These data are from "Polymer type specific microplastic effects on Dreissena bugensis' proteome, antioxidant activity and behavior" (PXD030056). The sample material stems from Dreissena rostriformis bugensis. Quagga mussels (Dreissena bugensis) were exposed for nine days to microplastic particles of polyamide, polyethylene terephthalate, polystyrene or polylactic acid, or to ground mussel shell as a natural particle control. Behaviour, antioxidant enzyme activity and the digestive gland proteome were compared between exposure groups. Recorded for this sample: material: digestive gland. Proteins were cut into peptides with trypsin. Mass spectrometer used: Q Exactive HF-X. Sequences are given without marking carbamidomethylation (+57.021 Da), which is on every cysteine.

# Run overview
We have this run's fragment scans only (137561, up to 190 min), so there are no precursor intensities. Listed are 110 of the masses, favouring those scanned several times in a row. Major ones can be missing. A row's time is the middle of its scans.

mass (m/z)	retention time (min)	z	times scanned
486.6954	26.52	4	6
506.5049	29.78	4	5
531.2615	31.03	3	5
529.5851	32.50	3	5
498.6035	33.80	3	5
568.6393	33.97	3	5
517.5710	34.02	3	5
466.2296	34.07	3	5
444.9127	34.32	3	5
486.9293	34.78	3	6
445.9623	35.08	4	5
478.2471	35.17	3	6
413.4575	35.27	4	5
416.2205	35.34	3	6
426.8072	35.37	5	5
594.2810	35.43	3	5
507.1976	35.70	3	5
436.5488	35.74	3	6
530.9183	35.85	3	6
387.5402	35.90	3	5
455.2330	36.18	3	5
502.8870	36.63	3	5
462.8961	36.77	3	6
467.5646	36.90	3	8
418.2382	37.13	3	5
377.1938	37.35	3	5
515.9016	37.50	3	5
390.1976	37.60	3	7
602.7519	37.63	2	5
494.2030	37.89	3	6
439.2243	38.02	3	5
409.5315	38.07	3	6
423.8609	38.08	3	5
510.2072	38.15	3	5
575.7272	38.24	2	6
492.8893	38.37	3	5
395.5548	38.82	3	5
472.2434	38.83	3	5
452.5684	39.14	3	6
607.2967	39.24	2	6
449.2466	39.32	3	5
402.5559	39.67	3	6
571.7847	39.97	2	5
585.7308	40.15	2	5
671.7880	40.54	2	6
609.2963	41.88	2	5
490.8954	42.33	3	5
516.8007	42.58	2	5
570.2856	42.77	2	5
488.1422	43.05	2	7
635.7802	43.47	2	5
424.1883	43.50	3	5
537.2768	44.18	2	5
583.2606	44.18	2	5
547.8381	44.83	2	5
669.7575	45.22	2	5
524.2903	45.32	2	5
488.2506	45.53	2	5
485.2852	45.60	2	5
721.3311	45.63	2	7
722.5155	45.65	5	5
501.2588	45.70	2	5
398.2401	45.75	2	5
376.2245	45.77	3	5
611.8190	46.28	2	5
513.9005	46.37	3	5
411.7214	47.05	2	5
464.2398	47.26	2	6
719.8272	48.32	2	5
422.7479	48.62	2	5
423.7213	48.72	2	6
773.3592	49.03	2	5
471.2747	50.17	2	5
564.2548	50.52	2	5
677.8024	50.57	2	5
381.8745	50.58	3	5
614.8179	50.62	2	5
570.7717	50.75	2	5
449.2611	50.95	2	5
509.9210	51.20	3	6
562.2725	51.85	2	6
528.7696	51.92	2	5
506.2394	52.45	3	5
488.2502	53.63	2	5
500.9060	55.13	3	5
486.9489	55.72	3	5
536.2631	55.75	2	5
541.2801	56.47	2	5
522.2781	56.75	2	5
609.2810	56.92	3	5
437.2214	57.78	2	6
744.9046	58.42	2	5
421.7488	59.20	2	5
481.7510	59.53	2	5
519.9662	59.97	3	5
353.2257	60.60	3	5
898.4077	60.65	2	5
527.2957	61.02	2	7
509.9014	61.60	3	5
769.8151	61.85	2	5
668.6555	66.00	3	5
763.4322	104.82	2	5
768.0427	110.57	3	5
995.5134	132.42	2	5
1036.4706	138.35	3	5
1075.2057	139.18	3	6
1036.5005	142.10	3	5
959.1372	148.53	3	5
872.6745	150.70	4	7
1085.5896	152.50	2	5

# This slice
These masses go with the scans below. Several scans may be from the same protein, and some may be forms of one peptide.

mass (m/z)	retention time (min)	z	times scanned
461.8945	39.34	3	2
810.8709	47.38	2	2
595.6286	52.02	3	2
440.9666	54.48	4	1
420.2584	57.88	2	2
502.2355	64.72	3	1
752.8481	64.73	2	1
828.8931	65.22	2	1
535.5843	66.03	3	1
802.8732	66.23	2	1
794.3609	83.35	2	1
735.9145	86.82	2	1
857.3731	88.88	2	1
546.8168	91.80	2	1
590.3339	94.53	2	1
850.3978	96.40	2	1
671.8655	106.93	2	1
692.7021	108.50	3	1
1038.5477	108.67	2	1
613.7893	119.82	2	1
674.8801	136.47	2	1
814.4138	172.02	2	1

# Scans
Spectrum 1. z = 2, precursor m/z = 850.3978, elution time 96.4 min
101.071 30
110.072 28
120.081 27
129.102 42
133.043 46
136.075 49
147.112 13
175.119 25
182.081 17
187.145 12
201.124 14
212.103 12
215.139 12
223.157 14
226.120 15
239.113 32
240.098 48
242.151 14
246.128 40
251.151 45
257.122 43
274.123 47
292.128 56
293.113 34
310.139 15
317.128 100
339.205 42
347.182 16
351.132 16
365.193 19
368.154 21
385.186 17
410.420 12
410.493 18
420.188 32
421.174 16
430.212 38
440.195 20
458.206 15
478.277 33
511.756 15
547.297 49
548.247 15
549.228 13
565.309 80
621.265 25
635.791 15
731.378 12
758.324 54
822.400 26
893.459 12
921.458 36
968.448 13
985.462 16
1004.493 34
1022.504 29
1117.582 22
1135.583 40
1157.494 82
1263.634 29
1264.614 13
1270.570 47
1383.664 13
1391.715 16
Ion assignments: y1 147.11, y5 621.27, y6 758.32, y8 985.46, y10 1157.49, y11 1270.57, y11++ 635.79, y12 1383.66, b2 317.13, b3 430.21, y2-NH3 201.12, y7-H2O++ 420.19, a1 129.10, int. QVH 365.19, Imm-Q 101.07, Imm-H 110.07, Imm-C(cam) 133.04
Putative IDs:
- (+43.01)-ICILGDQVHCDQAK	90%
Protein: Ribosomal protein (DPMN_054621, A0A9D4CQ79, Dreissena polymorpha)

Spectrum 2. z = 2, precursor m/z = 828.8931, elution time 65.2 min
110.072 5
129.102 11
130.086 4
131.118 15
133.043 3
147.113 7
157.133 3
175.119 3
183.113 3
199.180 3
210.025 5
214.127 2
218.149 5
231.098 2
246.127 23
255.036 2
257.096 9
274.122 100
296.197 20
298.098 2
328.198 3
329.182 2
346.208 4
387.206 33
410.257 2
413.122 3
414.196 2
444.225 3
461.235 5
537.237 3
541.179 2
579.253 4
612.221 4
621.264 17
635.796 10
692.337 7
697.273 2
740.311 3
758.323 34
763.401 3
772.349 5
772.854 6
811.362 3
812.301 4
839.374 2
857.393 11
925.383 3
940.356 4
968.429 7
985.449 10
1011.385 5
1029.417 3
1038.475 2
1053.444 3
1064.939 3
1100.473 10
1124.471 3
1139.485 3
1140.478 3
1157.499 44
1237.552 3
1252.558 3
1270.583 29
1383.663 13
Relative to scan 1, this peptide measures about 43.01 Da lighter. The peaks in common include scan 1's y1, y5, y6, y8, y10, y11, y11++ and y12. Shifted by that mass: scan 1's b2 to 274.12, b3 to 387.21.
Ion assignments: y1 147.11, y2 218.15, y3 346.21, y4 461.24, y5 621.26, y6 758.32, y7 857.39, y8 985.45, y9 1100.47, y10 1157.50, y10++ 579.25, y11 1270.58, y11++ 635.80, y12 1383.66, y12++ 692.34, y13++ 772.35, b2 274.12, b3 387.21, y1-H2O 129.10, y1-NH3 130.09, y3-H2O 328.20, y3-NH3 329.18, y6-H2O 740.31, y7-H2O 839.37, y8-NH3 968.43, y10-H2O 1139.49, y10-NH3 1140.48, a2 246.13, int. HC 298.10, int. HCD 413.12, int. LGDQ 414.20, int. CILG 444.23, int. HCDQ 541.18, Imm-H 110.07, Imm-C(cam) 133.04, y13++ iso1 772.85
Putative IDs:
- ICILGDQVHCDQAK	99%
Protein: Ribosomal protein (DPMN_054621, A0A9D4CQ79, Dreissena polymorpha)

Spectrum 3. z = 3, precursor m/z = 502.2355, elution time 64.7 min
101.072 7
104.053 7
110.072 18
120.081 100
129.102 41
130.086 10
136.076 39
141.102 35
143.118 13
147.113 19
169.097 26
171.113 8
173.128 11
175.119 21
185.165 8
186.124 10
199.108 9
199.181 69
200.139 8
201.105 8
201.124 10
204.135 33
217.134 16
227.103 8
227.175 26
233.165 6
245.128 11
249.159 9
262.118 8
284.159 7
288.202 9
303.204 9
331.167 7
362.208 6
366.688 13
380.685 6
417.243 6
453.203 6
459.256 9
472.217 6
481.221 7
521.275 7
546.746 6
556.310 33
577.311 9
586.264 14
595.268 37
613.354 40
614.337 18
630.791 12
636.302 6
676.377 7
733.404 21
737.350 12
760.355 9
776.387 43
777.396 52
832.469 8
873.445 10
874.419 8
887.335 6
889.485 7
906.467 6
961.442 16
Ion assignments: none
Putative IDs: no peptide assigned

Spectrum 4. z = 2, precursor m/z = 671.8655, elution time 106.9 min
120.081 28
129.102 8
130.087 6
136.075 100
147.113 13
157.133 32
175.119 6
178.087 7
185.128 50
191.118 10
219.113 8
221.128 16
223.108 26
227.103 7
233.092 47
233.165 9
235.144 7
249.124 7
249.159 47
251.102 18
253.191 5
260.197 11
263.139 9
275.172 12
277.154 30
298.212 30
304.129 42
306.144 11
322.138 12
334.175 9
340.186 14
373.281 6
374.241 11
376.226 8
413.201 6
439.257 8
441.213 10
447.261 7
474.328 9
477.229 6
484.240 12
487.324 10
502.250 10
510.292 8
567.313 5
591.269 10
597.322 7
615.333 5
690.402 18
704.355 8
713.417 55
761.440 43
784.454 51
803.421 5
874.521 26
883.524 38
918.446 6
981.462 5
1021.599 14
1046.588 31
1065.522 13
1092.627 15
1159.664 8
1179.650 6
Ion assignments: y1 147.11, y2 260.20, y3 373.28, y4 474.33, y6 690.40, y7 761.44, y8 874.52, y9 1021.60, y10 1092.63, y11 1179.65, b2 251.10, b3 322.14, y1-H2O 129.10, y1-NH3 130.09, b2-H2O 233.09, b3-H2O 304.13, b10-H2O 1065.52, a2 223.11, int. LA-CO 157.13, int. LA 185.13, int. AF-CO 191.12, int. AF 219.11, int. SAF 306.14, Imm-F 120.08, Imm-Y 136.08
Putative IDs:
- YSAFLASETLIK	99%
Protein: Ribosomal protein (DPMN_054621, A0A9D4CQ79, Dreissena polymorpha)

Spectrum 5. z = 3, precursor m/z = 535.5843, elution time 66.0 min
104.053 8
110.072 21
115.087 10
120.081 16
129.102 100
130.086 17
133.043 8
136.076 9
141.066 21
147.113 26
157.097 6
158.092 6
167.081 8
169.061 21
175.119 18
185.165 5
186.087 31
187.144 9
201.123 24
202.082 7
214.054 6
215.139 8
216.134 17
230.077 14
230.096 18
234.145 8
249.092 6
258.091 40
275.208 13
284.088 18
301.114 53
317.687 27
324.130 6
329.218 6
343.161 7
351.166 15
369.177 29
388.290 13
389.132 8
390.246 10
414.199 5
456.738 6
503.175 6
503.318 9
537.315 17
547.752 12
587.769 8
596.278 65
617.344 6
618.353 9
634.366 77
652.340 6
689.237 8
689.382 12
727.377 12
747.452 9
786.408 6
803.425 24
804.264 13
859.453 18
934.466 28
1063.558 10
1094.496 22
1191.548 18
Ion assignments: y1 147.11, y2 275.21, y3 388.29, y4 503.32, y6 689.38, y7 803.43, y8 934.47, y9 1094.50, y9++ 547.75, y10 1191.55, y10++ 596.28, b2 186.09, b3 301.11, b4 414.20, y1-H2O 129.10, y1-NH3 130.09, y10-NH3++ 587.77, b2-NH3 169.06, b3-NH3 284.09, a2 158.09, int. NDL 343.16, int. PCM 389.13, int. PCMN 503.18, int. PCMNAD 689.24, Imm-M 104.05, Imm-C(cam) 133.04
Putative IDs:
- ANDLPCMNADDLKK	99%
Protein: Ribosomal protein (DPMN_054621, A0A9D4CQ79, Dreissena polymorpha)
Further peaks fit a co-eluting peptide: SKITLNSDIPFSKR [z=3] - y1 175.12, b2 216.13, b3 329.22, y3 390.25, y4 537.32, y5 634.37, y6 747.45, b8 859.45, y9 1063.56

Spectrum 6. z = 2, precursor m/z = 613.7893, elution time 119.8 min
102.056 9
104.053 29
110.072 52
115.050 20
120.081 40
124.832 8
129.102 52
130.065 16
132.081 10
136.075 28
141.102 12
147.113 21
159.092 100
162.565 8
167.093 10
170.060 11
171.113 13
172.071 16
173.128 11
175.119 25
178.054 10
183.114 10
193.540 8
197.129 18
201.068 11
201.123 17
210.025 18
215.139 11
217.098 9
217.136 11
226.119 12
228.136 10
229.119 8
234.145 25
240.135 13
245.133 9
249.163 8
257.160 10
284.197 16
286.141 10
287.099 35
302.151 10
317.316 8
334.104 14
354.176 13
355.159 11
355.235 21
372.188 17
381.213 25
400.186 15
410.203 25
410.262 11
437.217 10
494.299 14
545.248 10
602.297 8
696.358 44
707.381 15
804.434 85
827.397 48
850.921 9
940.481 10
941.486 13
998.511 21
Ion assignments: y1 147.11, y2 234.15, y3 381.21, y4 494.30, y6 696.36, y7 827.40, y8 940.48, b2 115.05, b3 172.07, b4 287.10, b5 400.19, y1-H2O 129.10, a5 372.19, int. GDL 286.14, int. MSD 334.10, Imm-M 104.05, Imm-F 120.08
Putative IDs:
- GGGDLMSDLFSK	99%
Protein: WASH1 WAHD domain-containing protein (DPMN_005639, A0A9D4MV23, Dreissena polymorpha)

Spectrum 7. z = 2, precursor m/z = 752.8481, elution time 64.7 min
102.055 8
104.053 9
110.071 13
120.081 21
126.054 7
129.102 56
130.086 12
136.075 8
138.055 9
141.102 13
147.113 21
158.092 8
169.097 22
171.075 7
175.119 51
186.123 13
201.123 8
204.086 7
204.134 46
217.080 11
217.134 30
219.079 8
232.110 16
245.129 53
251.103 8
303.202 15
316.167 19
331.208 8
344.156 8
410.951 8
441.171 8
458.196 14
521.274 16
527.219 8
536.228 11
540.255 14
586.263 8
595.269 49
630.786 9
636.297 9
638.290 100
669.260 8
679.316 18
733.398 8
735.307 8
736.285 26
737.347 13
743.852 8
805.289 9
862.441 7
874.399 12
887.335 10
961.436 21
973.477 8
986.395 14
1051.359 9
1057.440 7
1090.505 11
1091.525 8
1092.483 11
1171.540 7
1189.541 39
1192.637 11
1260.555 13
Ion assignments: none
Putative IDs: unassigned

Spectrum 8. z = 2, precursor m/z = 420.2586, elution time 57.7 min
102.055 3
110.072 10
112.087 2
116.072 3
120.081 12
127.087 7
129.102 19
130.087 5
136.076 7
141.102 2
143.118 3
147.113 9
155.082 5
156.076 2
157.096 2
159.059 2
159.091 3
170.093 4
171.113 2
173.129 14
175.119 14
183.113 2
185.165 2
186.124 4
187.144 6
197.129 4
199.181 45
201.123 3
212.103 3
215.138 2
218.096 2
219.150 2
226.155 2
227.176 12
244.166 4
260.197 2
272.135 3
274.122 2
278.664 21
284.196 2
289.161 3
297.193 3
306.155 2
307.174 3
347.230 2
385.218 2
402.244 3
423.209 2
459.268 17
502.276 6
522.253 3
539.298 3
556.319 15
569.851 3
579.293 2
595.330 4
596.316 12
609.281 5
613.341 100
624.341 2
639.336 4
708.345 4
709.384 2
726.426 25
Ion assignments: y1 175.12, y2 289.16, y3 402.24, y4 459.27, y5 556.32, y5++ 278.66, y6 613.34, y6++ 307.17, y7 726.43, b2 227.18, b3 284.20, y2-NH3 272.14, y3-NH3 385.22, y5-NH3 539.30, y6-NH3 596.32, a2 199.18, int. GP-CO 127.09, int. LG-CO 143.12, int. GP 155.08, int. LG 171.11, int. GPG 212.10, Imm-R-NH3 112.09
Putative IDs:
- ILGPGLNR	99%
Protein: Ribosomal protein (DPMN_054621, A0A9D4CQ79, Dreissena polymorpha)

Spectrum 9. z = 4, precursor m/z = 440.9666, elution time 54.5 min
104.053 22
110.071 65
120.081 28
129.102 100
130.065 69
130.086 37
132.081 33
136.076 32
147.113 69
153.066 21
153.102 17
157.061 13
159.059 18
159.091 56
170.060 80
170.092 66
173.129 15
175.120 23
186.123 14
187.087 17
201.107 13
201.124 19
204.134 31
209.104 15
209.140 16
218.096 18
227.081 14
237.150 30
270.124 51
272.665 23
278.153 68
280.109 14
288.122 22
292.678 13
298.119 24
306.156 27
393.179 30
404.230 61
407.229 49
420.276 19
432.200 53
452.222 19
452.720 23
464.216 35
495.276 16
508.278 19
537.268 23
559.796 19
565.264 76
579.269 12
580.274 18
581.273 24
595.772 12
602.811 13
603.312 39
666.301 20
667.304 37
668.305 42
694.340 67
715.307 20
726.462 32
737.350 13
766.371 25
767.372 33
Ion assignments: none
Putative IDs: no peptide assigned

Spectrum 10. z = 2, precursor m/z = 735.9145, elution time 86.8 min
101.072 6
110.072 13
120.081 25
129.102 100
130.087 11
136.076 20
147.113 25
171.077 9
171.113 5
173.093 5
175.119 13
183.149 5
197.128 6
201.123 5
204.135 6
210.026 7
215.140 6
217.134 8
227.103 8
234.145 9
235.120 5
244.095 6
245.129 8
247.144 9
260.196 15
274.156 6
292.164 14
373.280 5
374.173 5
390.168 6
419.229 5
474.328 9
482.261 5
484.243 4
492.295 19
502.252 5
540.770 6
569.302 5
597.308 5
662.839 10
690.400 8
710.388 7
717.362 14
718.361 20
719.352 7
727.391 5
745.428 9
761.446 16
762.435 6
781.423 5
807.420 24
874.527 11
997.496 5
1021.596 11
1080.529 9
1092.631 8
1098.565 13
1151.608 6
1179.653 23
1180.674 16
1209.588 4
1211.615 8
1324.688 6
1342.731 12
Against scan 4, the neutral mass is about 128.10 Da heavier. Recurring here: that scan's y3, y4, y6, y7, y8, y9, y10 and y11.
Ion assignments: y1 147.11, y2 260.20, y3 373.28, y4 474.33, y6 690.40, y7 761.45, y8 874.53, y9 1021.60, y10 1092.63, y11 1179.65, y12 1342.73, b2 292.16, b5 597.31, b6 710.39, b7 781.42, b9 997.50, b10 1098.57, b11 1211.62, b12 1324.69, y1-H2O 129.10, y1-NH3 130.09, b2-H2O 274.16, b10-H2O 1080.53, b10-H2O++ 540.77, parent-NH3++ 727.39, int. TL-H2O 197.13, int. TL 215.14, int. SAFL 419.23, Imm-F 120.08, Imm-Y 136.08
Putative IDs:
- KYSAFLASETLIK	99%
Protein: Ribosomal protein (DPMN_054621, A0A9D4CQ79, Dreissena polymorpha)

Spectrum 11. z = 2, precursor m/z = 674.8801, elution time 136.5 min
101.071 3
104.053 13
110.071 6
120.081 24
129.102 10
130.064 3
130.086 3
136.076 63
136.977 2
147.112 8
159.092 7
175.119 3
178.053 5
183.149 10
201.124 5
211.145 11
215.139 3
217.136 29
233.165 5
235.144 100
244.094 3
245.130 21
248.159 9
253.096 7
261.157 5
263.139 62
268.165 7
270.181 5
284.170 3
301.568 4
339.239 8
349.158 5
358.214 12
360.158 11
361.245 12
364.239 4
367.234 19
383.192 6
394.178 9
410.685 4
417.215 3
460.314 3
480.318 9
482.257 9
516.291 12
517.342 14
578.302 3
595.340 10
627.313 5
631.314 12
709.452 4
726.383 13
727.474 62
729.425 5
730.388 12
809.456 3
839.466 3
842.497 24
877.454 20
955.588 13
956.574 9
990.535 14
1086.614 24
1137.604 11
Ion assignments: y1 147.11, y2 248.16, y3 361.25, y4 460.31, y5 517.34, y7 727.47, y7++ 364.24, y8 842.50, y9 955.59, y10 1086.61, b2 263.14, b3 394.18, y1-H2O 129.10, y1-NH3 130.09, y7-H2O 709.45, b2-H2O 245.13, a2 235.14, int. PL-CO 183.15, int. PL 211.15, int. IT 215.14, int. PLG 268.17, int. LGV 270.18, int. MLD 360.16, int. PLGV 367.23, int. DPLG 383.19, int. PLGVI 480.32, Imm-M 104.05, Imm-Y 136.08
Putative IDs:
- YVMLDPLGVITK	99%
Protein: WASH1 WAHD domain-containing protein (DPMN_005639, A0A9D4MV23, Dreissena polymorpha)

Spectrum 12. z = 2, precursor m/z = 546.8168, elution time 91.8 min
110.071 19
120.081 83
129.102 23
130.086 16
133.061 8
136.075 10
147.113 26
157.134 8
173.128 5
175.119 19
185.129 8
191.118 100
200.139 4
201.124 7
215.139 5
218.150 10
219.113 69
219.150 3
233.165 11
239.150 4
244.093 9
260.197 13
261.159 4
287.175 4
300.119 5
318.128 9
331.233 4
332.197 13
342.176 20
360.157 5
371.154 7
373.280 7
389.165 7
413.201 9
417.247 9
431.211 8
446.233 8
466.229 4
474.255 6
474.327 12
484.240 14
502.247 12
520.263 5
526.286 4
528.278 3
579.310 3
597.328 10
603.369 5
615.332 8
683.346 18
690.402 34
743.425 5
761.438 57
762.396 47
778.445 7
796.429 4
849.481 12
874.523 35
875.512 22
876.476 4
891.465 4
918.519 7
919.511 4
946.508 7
Relative to scan 4, the neutral mass is about 250.10 Da lighter. Recurring here: that scan's y1, y2, y3, y4, y6, y7 and y8.
Ion assignments: y1 147.11, y2 260.20, y3 373.28, y4 474.33, y5 603.37, y6 690.40, y7 761.44, y8 874.52, b2 219.11, b3 332.20, y1-H2O 129.10, y1-NH3 130.09, y7-H2O 743.43, a2 191.12, int. LA-CO 157.13, int. LA 185.13, int. TL 215.14, int. FL-CO 233.17, int. FL 261.16, int. SET-H2O 300.12, int. SET 318.13, int. ASET 389.17, int. SETL 431.21, Imm-F 120.08
Putative IDs:
- AFLASETLIK	99%
Protein: Ribosomal protein (DPMN_054621, A0A9D4CQ79, Dreissena polymorpha)

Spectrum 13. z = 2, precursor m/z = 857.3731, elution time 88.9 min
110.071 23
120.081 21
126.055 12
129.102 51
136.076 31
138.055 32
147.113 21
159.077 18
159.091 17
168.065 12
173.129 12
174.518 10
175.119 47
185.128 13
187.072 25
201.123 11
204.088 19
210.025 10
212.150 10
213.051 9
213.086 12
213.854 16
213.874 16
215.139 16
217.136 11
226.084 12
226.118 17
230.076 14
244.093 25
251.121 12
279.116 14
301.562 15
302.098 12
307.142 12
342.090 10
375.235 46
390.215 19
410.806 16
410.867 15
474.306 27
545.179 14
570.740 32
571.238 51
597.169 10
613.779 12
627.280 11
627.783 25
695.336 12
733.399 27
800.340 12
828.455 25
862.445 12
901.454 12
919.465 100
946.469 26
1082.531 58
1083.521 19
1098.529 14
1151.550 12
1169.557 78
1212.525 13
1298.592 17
Ion assignments: y1 175.12, y3 375.24, y4 474.31, y6 733.40, y7 862.45, y8 919.47, y9 1082.53, y10 1169.56, y11 1298.59, b2 187.07, b3 302.10, b5 545.18, y8-H2O 901.45, y10-H2O 1151.55, a2 159.08, int. SL-CO 173.13, int. SL 201.12, int. NE-H2O 226.08, int. DN 230.08, int. NE 244.09, Imm-Y 136.08
Putative IDs:
- DADNESYGECVVSLR	99%
Protein: phosphatidylinositol-3,4,5-trisphosphate 5-phosphatase (DPMN_132878, A0A9D4J9A1, Dreissena polymorpha)

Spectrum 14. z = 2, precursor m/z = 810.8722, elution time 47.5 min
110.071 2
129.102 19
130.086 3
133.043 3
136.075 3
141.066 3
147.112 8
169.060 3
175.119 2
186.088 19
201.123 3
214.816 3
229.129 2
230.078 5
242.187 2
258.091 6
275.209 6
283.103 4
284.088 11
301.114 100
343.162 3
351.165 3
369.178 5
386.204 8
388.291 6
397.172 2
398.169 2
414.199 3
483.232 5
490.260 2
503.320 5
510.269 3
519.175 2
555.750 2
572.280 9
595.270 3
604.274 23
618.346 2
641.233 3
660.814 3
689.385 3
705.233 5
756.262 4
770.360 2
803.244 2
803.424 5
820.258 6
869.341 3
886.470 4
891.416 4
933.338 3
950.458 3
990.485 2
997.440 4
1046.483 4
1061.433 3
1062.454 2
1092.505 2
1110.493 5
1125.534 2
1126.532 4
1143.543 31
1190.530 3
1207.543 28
Against scan 5, the neutral mass is about 16.00 Da heavier. The peaks in common include scan 5's b3, b4, y1, y2, y3, y4, y6 and y7. Shifted by that mass, divided by the ion's charge: that scan's y8 to 950.46, y9 to 1110.49, y9++ to 555.75, y10 to 1207.54, y10++ to 604.27.
Ion assignments: y1 147.11, y2 275.21, y3 388.29, y4 503.32, y5 618.35, y6 689.39, y7 803.42, y8 950.46, y9 1110.49, y9++ 555.75, y10 1207.54, y10++ 604.27, y11++ 660.81, b2 186.09, b3 301.11, b4 414.20, y1-H2O 129.10, y1-NH3 130.09, y10-CH4SO 1143.54, y10-NH3 1190.53, y10-CH4SO++ 572.28, y10-H2O++ 595.27, b2-NH3 169.06, b3-H2O 283.10, b3-NH3 284.09, b4-NH3 397.17, a4 386.20, int. ND 230.08, int. LK 242.19, int. PC 258.09, int. NDL 343.16, int. PCM(+15.99)NAD 705.23, Imm-C(cam) 133.04
Putative IDs:
- ANDLPCM(+15.99)NADDLKK	99%
Protein: Ribosomal protein (DPMN_054621, A0A9D4CQ79, Dreissena polymorpha)

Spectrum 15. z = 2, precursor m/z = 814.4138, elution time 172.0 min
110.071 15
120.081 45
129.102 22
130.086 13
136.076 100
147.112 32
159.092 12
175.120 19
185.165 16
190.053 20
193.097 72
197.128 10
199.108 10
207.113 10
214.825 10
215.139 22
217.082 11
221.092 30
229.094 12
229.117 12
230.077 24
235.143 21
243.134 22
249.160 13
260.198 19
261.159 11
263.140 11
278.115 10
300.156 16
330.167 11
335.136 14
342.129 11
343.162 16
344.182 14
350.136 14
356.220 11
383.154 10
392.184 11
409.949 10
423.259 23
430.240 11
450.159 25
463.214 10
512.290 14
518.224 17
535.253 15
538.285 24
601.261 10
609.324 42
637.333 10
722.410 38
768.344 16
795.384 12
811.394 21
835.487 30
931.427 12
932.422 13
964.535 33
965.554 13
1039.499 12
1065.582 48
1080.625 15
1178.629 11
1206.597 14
Ion assignments: y1 147.11, y2 260.20, y3 423.26, y4 538.29, y5 609.32, y6 722.41, y7 835.49, y8 964.54, y9 1065.58, b2 221.09, b3 335.14, b4 450.16, y1-H2O 129.10, y1-NH3 130.09, a2 193.10, int. LT-H2O 197.13, int. LT 215.14, int. DL 229.12, int. ND 230.08, int. EL 243.13, int. YN 278.12, int. IAD 300.16, int. DLT 330.17, int. NDL 343.16, int. LTE 344.18, int. ADY 350.14, int. ELI 356.22, int. DYI 392.18, Imm-Y 136.08
Putative IDs:
- GYNDLTELIADYIK	99%
Protein: phosphatidylinositol-3,4,5-trisphosphate 5-phosphatase (DPMN_132878, A0A9D4J9A1, Dreissena polymorpha)

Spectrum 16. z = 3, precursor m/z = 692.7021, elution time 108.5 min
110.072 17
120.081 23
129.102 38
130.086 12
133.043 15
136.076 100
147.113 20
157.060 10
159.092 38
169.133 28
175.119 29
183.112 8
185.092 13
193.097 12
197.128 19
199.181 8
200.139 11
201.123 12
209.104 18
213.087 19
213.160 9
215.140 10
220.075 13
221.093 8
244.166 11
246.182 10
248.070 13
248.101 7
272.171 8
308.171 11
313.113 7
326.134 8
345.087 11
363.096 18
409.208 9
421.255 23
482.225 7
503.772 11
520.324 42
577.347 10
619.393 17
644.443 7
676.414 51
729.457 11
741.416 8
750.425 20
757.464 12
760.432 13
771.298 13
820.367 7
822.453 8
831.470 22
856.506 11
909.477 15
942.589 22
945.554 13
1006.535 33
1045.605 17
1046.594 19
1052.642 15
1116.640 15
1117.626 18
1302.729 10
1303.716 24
Ion assignments: y1 147.11, y2 246.18, y6 822.45, y7 909.48, y8 1006.54, y8++ 503.77, b2 209.10, b3 308.17, b4 421.26, b5 520.32, b6 619.39, b7 676.41, y1-H2O 129.10, y1-NH3 130.09, Imm-H 110.07, Imm-Y 136.08, Imm-W 159.09
Putative IDs:
- HAVLVVGYGSSPSNYWLVK	99%
Protein: Cathepsin L (DPMN_045335, A0A9D4D622, Dreissena polymorpha)
Further peaks fit a co-eluting peptide: CSDPDPVWATLAQESIKR [z=3] - y1 175.12, b2 248.07, b3 363.10, y6 760.43, b7 771.30, y7 831.47, y9 1045.61, y10 1116.64

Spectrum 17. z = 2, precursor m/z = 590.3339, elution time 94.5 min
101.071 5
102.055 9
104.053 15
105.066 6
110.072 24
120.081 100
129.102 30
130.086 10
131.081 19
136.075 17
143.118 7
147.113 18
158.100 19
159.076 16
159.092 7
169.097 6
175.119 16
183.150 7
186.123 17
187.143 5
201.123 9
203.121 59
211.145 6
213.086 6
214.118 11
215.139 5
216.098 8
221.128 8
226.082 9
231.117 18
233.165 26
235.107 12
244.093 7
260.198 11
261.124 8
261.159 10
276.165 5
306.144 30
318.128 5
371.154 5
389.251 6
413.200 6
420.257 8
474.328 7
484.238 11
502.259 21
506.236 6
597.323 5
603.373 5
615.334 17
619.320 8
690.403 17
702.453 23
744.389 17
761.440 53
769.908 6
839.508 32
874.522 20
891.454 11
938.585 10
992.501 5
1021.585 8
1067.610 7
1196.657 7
Against scan 12, this peptide measures about 87.03 Da heavier. The peaks in common include that scan's y1, y2, y4, y5, y6, y7 and y8. Shifted by that mass: that scan's b2 to 306.14 (b3 here).
Ion assignments: y1 147.11, y2 260.20, y4 474.33, y5 603.37, y6 690.40, y7 761.44, y8 874.52, y9 1021.59, b2 159.08, b3 306.14, y1-H2O 129.10, y1-NH3 130.09, a2 131.08, int. SET 318.13, Imm-E 102.06, Imm-F 120.08
Putative IDs:
- SAFLASETLIK	99%
Protein: Ribosomal protein (DPMN_054621, A0A9D4CQ79, Dreissena polymorpha)

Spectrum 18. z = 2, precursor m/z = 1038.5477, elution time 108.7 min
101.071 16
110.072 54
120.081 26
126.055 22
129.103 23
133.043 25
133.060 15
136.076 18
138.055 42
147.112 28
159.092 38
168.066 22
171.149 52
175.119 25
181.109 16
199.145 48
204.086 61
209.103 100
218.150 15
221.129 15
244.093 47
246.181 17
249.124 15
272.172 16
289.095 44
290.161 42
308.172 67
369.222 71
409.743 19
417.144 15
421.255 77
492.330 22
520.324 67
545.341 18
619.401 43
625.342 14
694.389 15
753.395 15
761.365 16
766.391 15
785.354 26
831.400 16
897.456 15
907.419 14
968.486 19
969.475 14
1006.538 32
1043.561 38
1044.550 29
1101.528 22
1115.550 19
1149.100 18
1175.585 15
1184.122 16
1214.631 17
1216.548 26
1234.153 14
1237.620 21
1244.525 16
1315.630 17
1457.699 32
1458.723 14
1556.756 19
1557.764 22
The same neutral mass as scan 16, at another charge and at about the same time. The peaks in common include that scan's b2, b3, b4, b5, b6, y1, y2 and y8.
Ion assignments: y1 147.11, y2 246.18, y4 545.34, y8 1006.54, y11 1237.62, y13 1457.70, y14 1556.76, b2 209.10, b3 308.17, b4 421.26, b5 520.32, b6 619.40, b15++ 766.39, y1-H2O 129.10, b3-H2O 290.16, a2 181.11, a5 492.33, int. PSNYWL 761.37, Imm-H 110.07, Imm-Y 136.08, Imm-W 159.09, y14 iso1 1557.76
Putative IDs:
- HAVLVVGYGSSPSNYWLVK	99%
Protein: Cathepsin L (DPMN_045335, A0A9D4D622, Dreissena polymorpha)

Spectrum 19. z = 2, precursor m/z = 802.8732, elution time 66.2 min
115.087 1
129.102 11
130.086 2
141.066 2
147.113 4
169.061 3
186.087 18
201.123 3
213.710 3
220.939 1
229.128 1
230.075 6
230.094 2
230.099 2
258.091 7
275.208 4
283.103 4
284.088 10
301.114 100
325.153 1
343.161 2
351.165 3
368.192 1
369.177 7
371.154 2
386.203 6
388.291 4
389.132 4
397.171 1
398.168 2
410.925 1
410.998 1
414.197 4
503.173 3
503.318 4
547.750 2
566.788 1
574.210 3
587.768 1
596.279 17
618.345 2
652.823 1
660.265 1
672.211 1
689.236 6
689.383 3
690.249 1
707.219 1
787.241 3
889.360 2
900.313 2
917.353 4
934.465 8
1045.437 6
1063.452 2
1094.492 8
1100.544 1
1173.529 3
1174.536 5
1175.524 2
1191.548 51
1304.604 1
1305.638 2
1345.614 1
The same neutral mass as scan 5, in a different charge state and at about the same time. Shared peaks include that scan's y3, y4, y6, y8, y9, y9++, y10 and y10++.
Ion assignments: y1 147.11, y2 275.21, y3 388.29, y4 503.32, y5 618.35, y6 689.38, y8 934.47, y9 1094.49, y9++ 547.75, y10 1191.55, y10++ 596.28, y11++ 652.82, b2 186.09, b3 301.11, b4 414.20, y1-H2O 129.10, y1-NH3 130.09, y10-H2O 1173.53, y10-NH3++ 587.77, b2-NH3 169.06, b3-H2O 283.10, b3-NH3 284.09, b4-NH3 397.17, a4 386.20, int. ND 230.08, int. PC-CO 230.09, int. PC 258.09, int. NDL 343.16, int. PCM 389.13, int. PCMN 503.17, int. PCMNA 574.21, int. PCMNAD 689.24
Putative IDs:
- ANDLPCMNADDLKK	99%
Protein: Ribosomal protein (DPMN_054621, A0A9D4CQ79, Dreissena polymorpha)

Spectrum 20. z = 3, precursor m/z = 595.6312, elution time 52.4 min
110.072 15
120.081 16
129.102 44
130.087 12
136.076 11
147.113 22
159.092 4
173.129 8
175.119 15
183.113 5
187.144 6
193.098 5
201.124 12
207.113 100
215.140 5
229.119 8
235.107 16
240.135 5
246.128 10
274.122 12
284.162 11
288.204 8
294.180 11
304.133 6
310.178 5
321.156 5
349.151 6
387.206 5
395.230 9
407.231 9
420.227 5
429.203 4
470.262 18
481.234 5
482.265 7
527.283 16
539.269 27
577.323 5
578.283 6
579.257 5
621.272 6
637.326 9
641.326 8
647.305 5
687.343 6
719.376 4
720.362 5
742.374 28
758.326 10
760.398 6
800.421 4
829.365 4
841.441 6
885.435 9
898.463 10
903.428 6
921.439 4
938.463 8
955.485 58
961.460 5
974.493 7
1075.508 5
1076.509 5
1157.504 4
Against scan 2, this peptide measures about 128.10 Da heavier. Recurring here: that scan's y1, y5, y6, y10 and y10++.
Ion assignments: y1 147.11, y5 621.27, y6 758.33, y7++ 429.20, y10 1157.50, y10++ 579.26, b7 800.42, y1-H2O 129.10, y1-NH3 130.09, y2-NH3 201.12, b3-NH3++ 193.10, Imm-H 110.07
Putative IDs:
- KICILGDQVHCDQAK	90%
Protein: Ribosomal protein (DPMN_054621, A0A9D4CQ79, Dreissena polymorpha)

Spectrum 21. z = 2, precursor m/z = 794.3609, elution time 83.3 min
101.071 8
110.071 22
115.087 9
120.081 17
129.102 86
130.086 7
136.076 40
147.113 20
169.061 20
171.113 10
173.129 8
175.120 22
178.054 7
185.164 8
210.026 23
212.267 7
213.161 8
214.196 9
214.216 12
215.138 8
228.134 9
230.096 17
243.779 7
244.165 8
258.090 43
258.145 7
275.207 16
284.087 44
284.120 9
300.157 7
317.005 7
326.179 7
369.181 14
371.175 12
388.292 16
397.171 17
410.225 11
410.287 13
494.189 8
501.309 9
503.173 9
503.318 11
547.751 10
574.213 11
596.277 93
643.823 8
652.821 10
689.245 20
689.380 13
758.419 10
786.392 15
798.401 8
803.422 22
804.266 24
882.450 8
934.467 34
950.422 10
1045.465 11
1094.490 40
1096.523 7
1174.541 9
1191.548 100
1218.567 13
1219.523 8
Compared with scan 5, the neutral mass is about 17.02 Da lighter. Recurring here: scan 5's y4, y6, y7, y8, y9, y9++, y10 and y10++. Shifted by that mass: that scan's b2 to 169.06, b3 to 284.09, b4 to 397.17.
Ion assignments: y1 147.11, y2 275.21, y3 388.29, y4 503.32, y6 689.38, y7 803.42, y8 934.47, y9 1094.49, y9++ 547.75, y10 1191.55, y10++ 596.28, y11++ 652.82, b2 169.06, b3 284.09, b4 397.17, y1-H2O 129.10, y1-NH3 130.09, y7-NH3 786.39, int. PC-CO 230.10, int. PC 258.09, int. LPC 371.18, int. PCMN 503.17, int. PCMNA 574.21
Putative IDs:
- AN(-17.03)DLPCMNADDLKK	75%
Protein: Ribosomal protein (DPMN_054621, A0A9D4CQ79, Dreissena polymorpha), if the peptide is right

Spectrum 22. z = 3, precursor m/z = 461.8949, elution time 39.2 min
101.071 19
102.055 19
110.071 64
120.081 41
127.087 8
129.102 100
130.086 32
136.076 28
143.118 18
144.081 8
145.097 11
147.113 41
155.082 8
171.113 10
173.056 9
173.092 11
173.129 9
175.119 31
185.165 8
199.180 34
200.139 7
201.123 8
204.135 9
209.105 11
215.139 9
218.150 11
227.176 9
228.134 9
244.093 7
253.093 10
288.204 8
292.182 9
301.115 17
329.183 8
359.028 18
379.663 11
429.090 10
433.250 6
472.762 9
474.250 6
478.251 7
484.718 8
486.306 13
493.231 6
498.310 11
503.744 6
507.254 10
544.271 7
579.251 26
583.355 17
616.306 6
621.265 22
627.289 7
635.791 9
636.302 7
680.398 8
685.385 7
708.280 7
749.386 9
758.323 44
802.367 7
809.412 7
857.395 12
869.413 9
Compared with scan 2, this peptide measures about 273.11 Da lighter. Recurring here: scan 2's y1, y2, y5, y6, y7, y10++ and y11++.
Ion assignments: y1 147.11, y2 218.15, y5 621.27, y6 758.32, y6++ 379.66, y7 857.40, y8++ 493.23, y10++ 579.25, y11++ 635.79, b2 227.18, y1-H2O 129.10, y1-NH3 130.09, y2-H2O 200.14, y2-NH3 201.12, y3-NH3 329.18, y8-NH3++ 484.72, y11-NH3++ 627.29, a2 199.18, int. GDQ 301.12, Imm-Q 101.07, Imm-H 110.07
Putative IDs:
- ILGDQVHCDQAK	99%
Protein: Ribosomal protein (DPMN_054621, A0A9D4CQ79, Dreissena polymorpha)

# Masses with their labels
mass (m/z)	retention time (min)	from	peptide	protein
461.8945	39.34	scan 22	ILGDQVHCDQAK	Ribosomal protein (A0A9D4CQ79)
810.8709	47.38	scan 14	ANDLPCM(+15.99)NADDLKK	Ribosomal protein (A0A9D4CQ79)
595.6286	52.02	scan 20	KICILGDQVHCDQAK	Ribosomal protein (A0A9D4CQ79)
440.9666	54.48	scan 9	unlabelled	-
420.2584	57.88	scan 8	ILGPGLNR	Ribosomal protein (A0A9D4CQ79)
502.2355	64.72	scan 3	unlabelled	-
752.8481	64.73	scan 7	unlabelled	-
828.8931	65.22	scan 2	ICILGDQVHCDQAK	Ribosomal protein (A0A9D4CQ79)
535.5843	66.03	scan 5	ANDLPCMNADDLKK	Ribosomal protein (A0A9D4CQ79)
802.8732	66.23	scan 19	ANDLPCMNADDLKK	Ribosomal protein (A0A9D4CQ79)
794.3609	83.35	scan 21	AN(-17.03)DLPCMNADDLKK (uncertain)	Ribosomal protein (A0A9D4CQ79), if the peptide is right
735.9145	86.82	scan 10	KYSAFLASETLIK	Ribosomal protein (A0A9D4CQ79)
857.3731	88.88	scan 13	DADNESYGECVVSLR	phosphatidylinositol-3,4,5-trisphosphate 5-phosphatase (A0A9D4J9A1)
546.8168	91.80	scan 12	AFLASETLIK	Ribosomal protein (A0A9D4CQ79)
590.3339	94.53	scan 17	SAFLASETLIK	Ribosomal protein (A0A9D4CQ79)
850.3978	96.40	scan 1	(+43.01)-ICILGDQVHCDQAK	Ribosomal protein (A0A9D4CQ79)
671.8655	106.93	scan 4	YSAFLASETLIK	Ribosomal protein (A0A9D4CQ79)
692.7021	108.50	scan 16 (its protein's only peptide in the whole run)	HAVLVVGYGSSPSNYWLVK	Cathepsin L (A0A9D4D622) (rests on one peptide)
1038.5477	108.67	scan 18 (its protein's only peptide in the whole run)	HAVLVVGYGSSPSNYWLVK	Cathepsin L (A0A9D4D622) (rests on one peptide)
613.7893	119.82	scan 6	GGGDLMSDLFSK	WASH1 WAHD domain-containing protein (A0A9D4MV23)
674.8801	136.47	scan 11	YVMLDPLGVITK	WASH1 WAHD domain-containing protein (A0A9D4MV23)
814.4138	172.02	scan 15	GYNDLTELIADYIK	phosphatidylinositol-3,4,5-trisphosphate 5-phosphatase (A0A9D4J9A1)

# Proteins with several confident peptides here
- Scans 1, 2, 4, 5, 8, 10, 12, 14, 17, 19, 20 and 22: 9 peptides of Ribosomal protein (DPMN_054621, A0A9D4CQ79, Dreissena polymorpha). These scans cover residues 59-87, 101-113 and 118-125 of its 212 residues. Scan 21 may belong here too.
- Scans 6 and 11: 2 peptides of WASH1 WAHD domain-containing protein (DPMN_005639, A0A9D4MV23, Dreissena polymorpha). These scans cover residues 180-191 and 405-416 of its 480 residues.
- Scans 13 and 15: 2 peptides of phosphatidylinositol-3,4,5-trisphosphate 5-phosphatase (DPMN_132878, A0A9D4J9A1, Dreissena polymorpha). These scans cover residues 30-43 and 791-805 of its 1287 residues.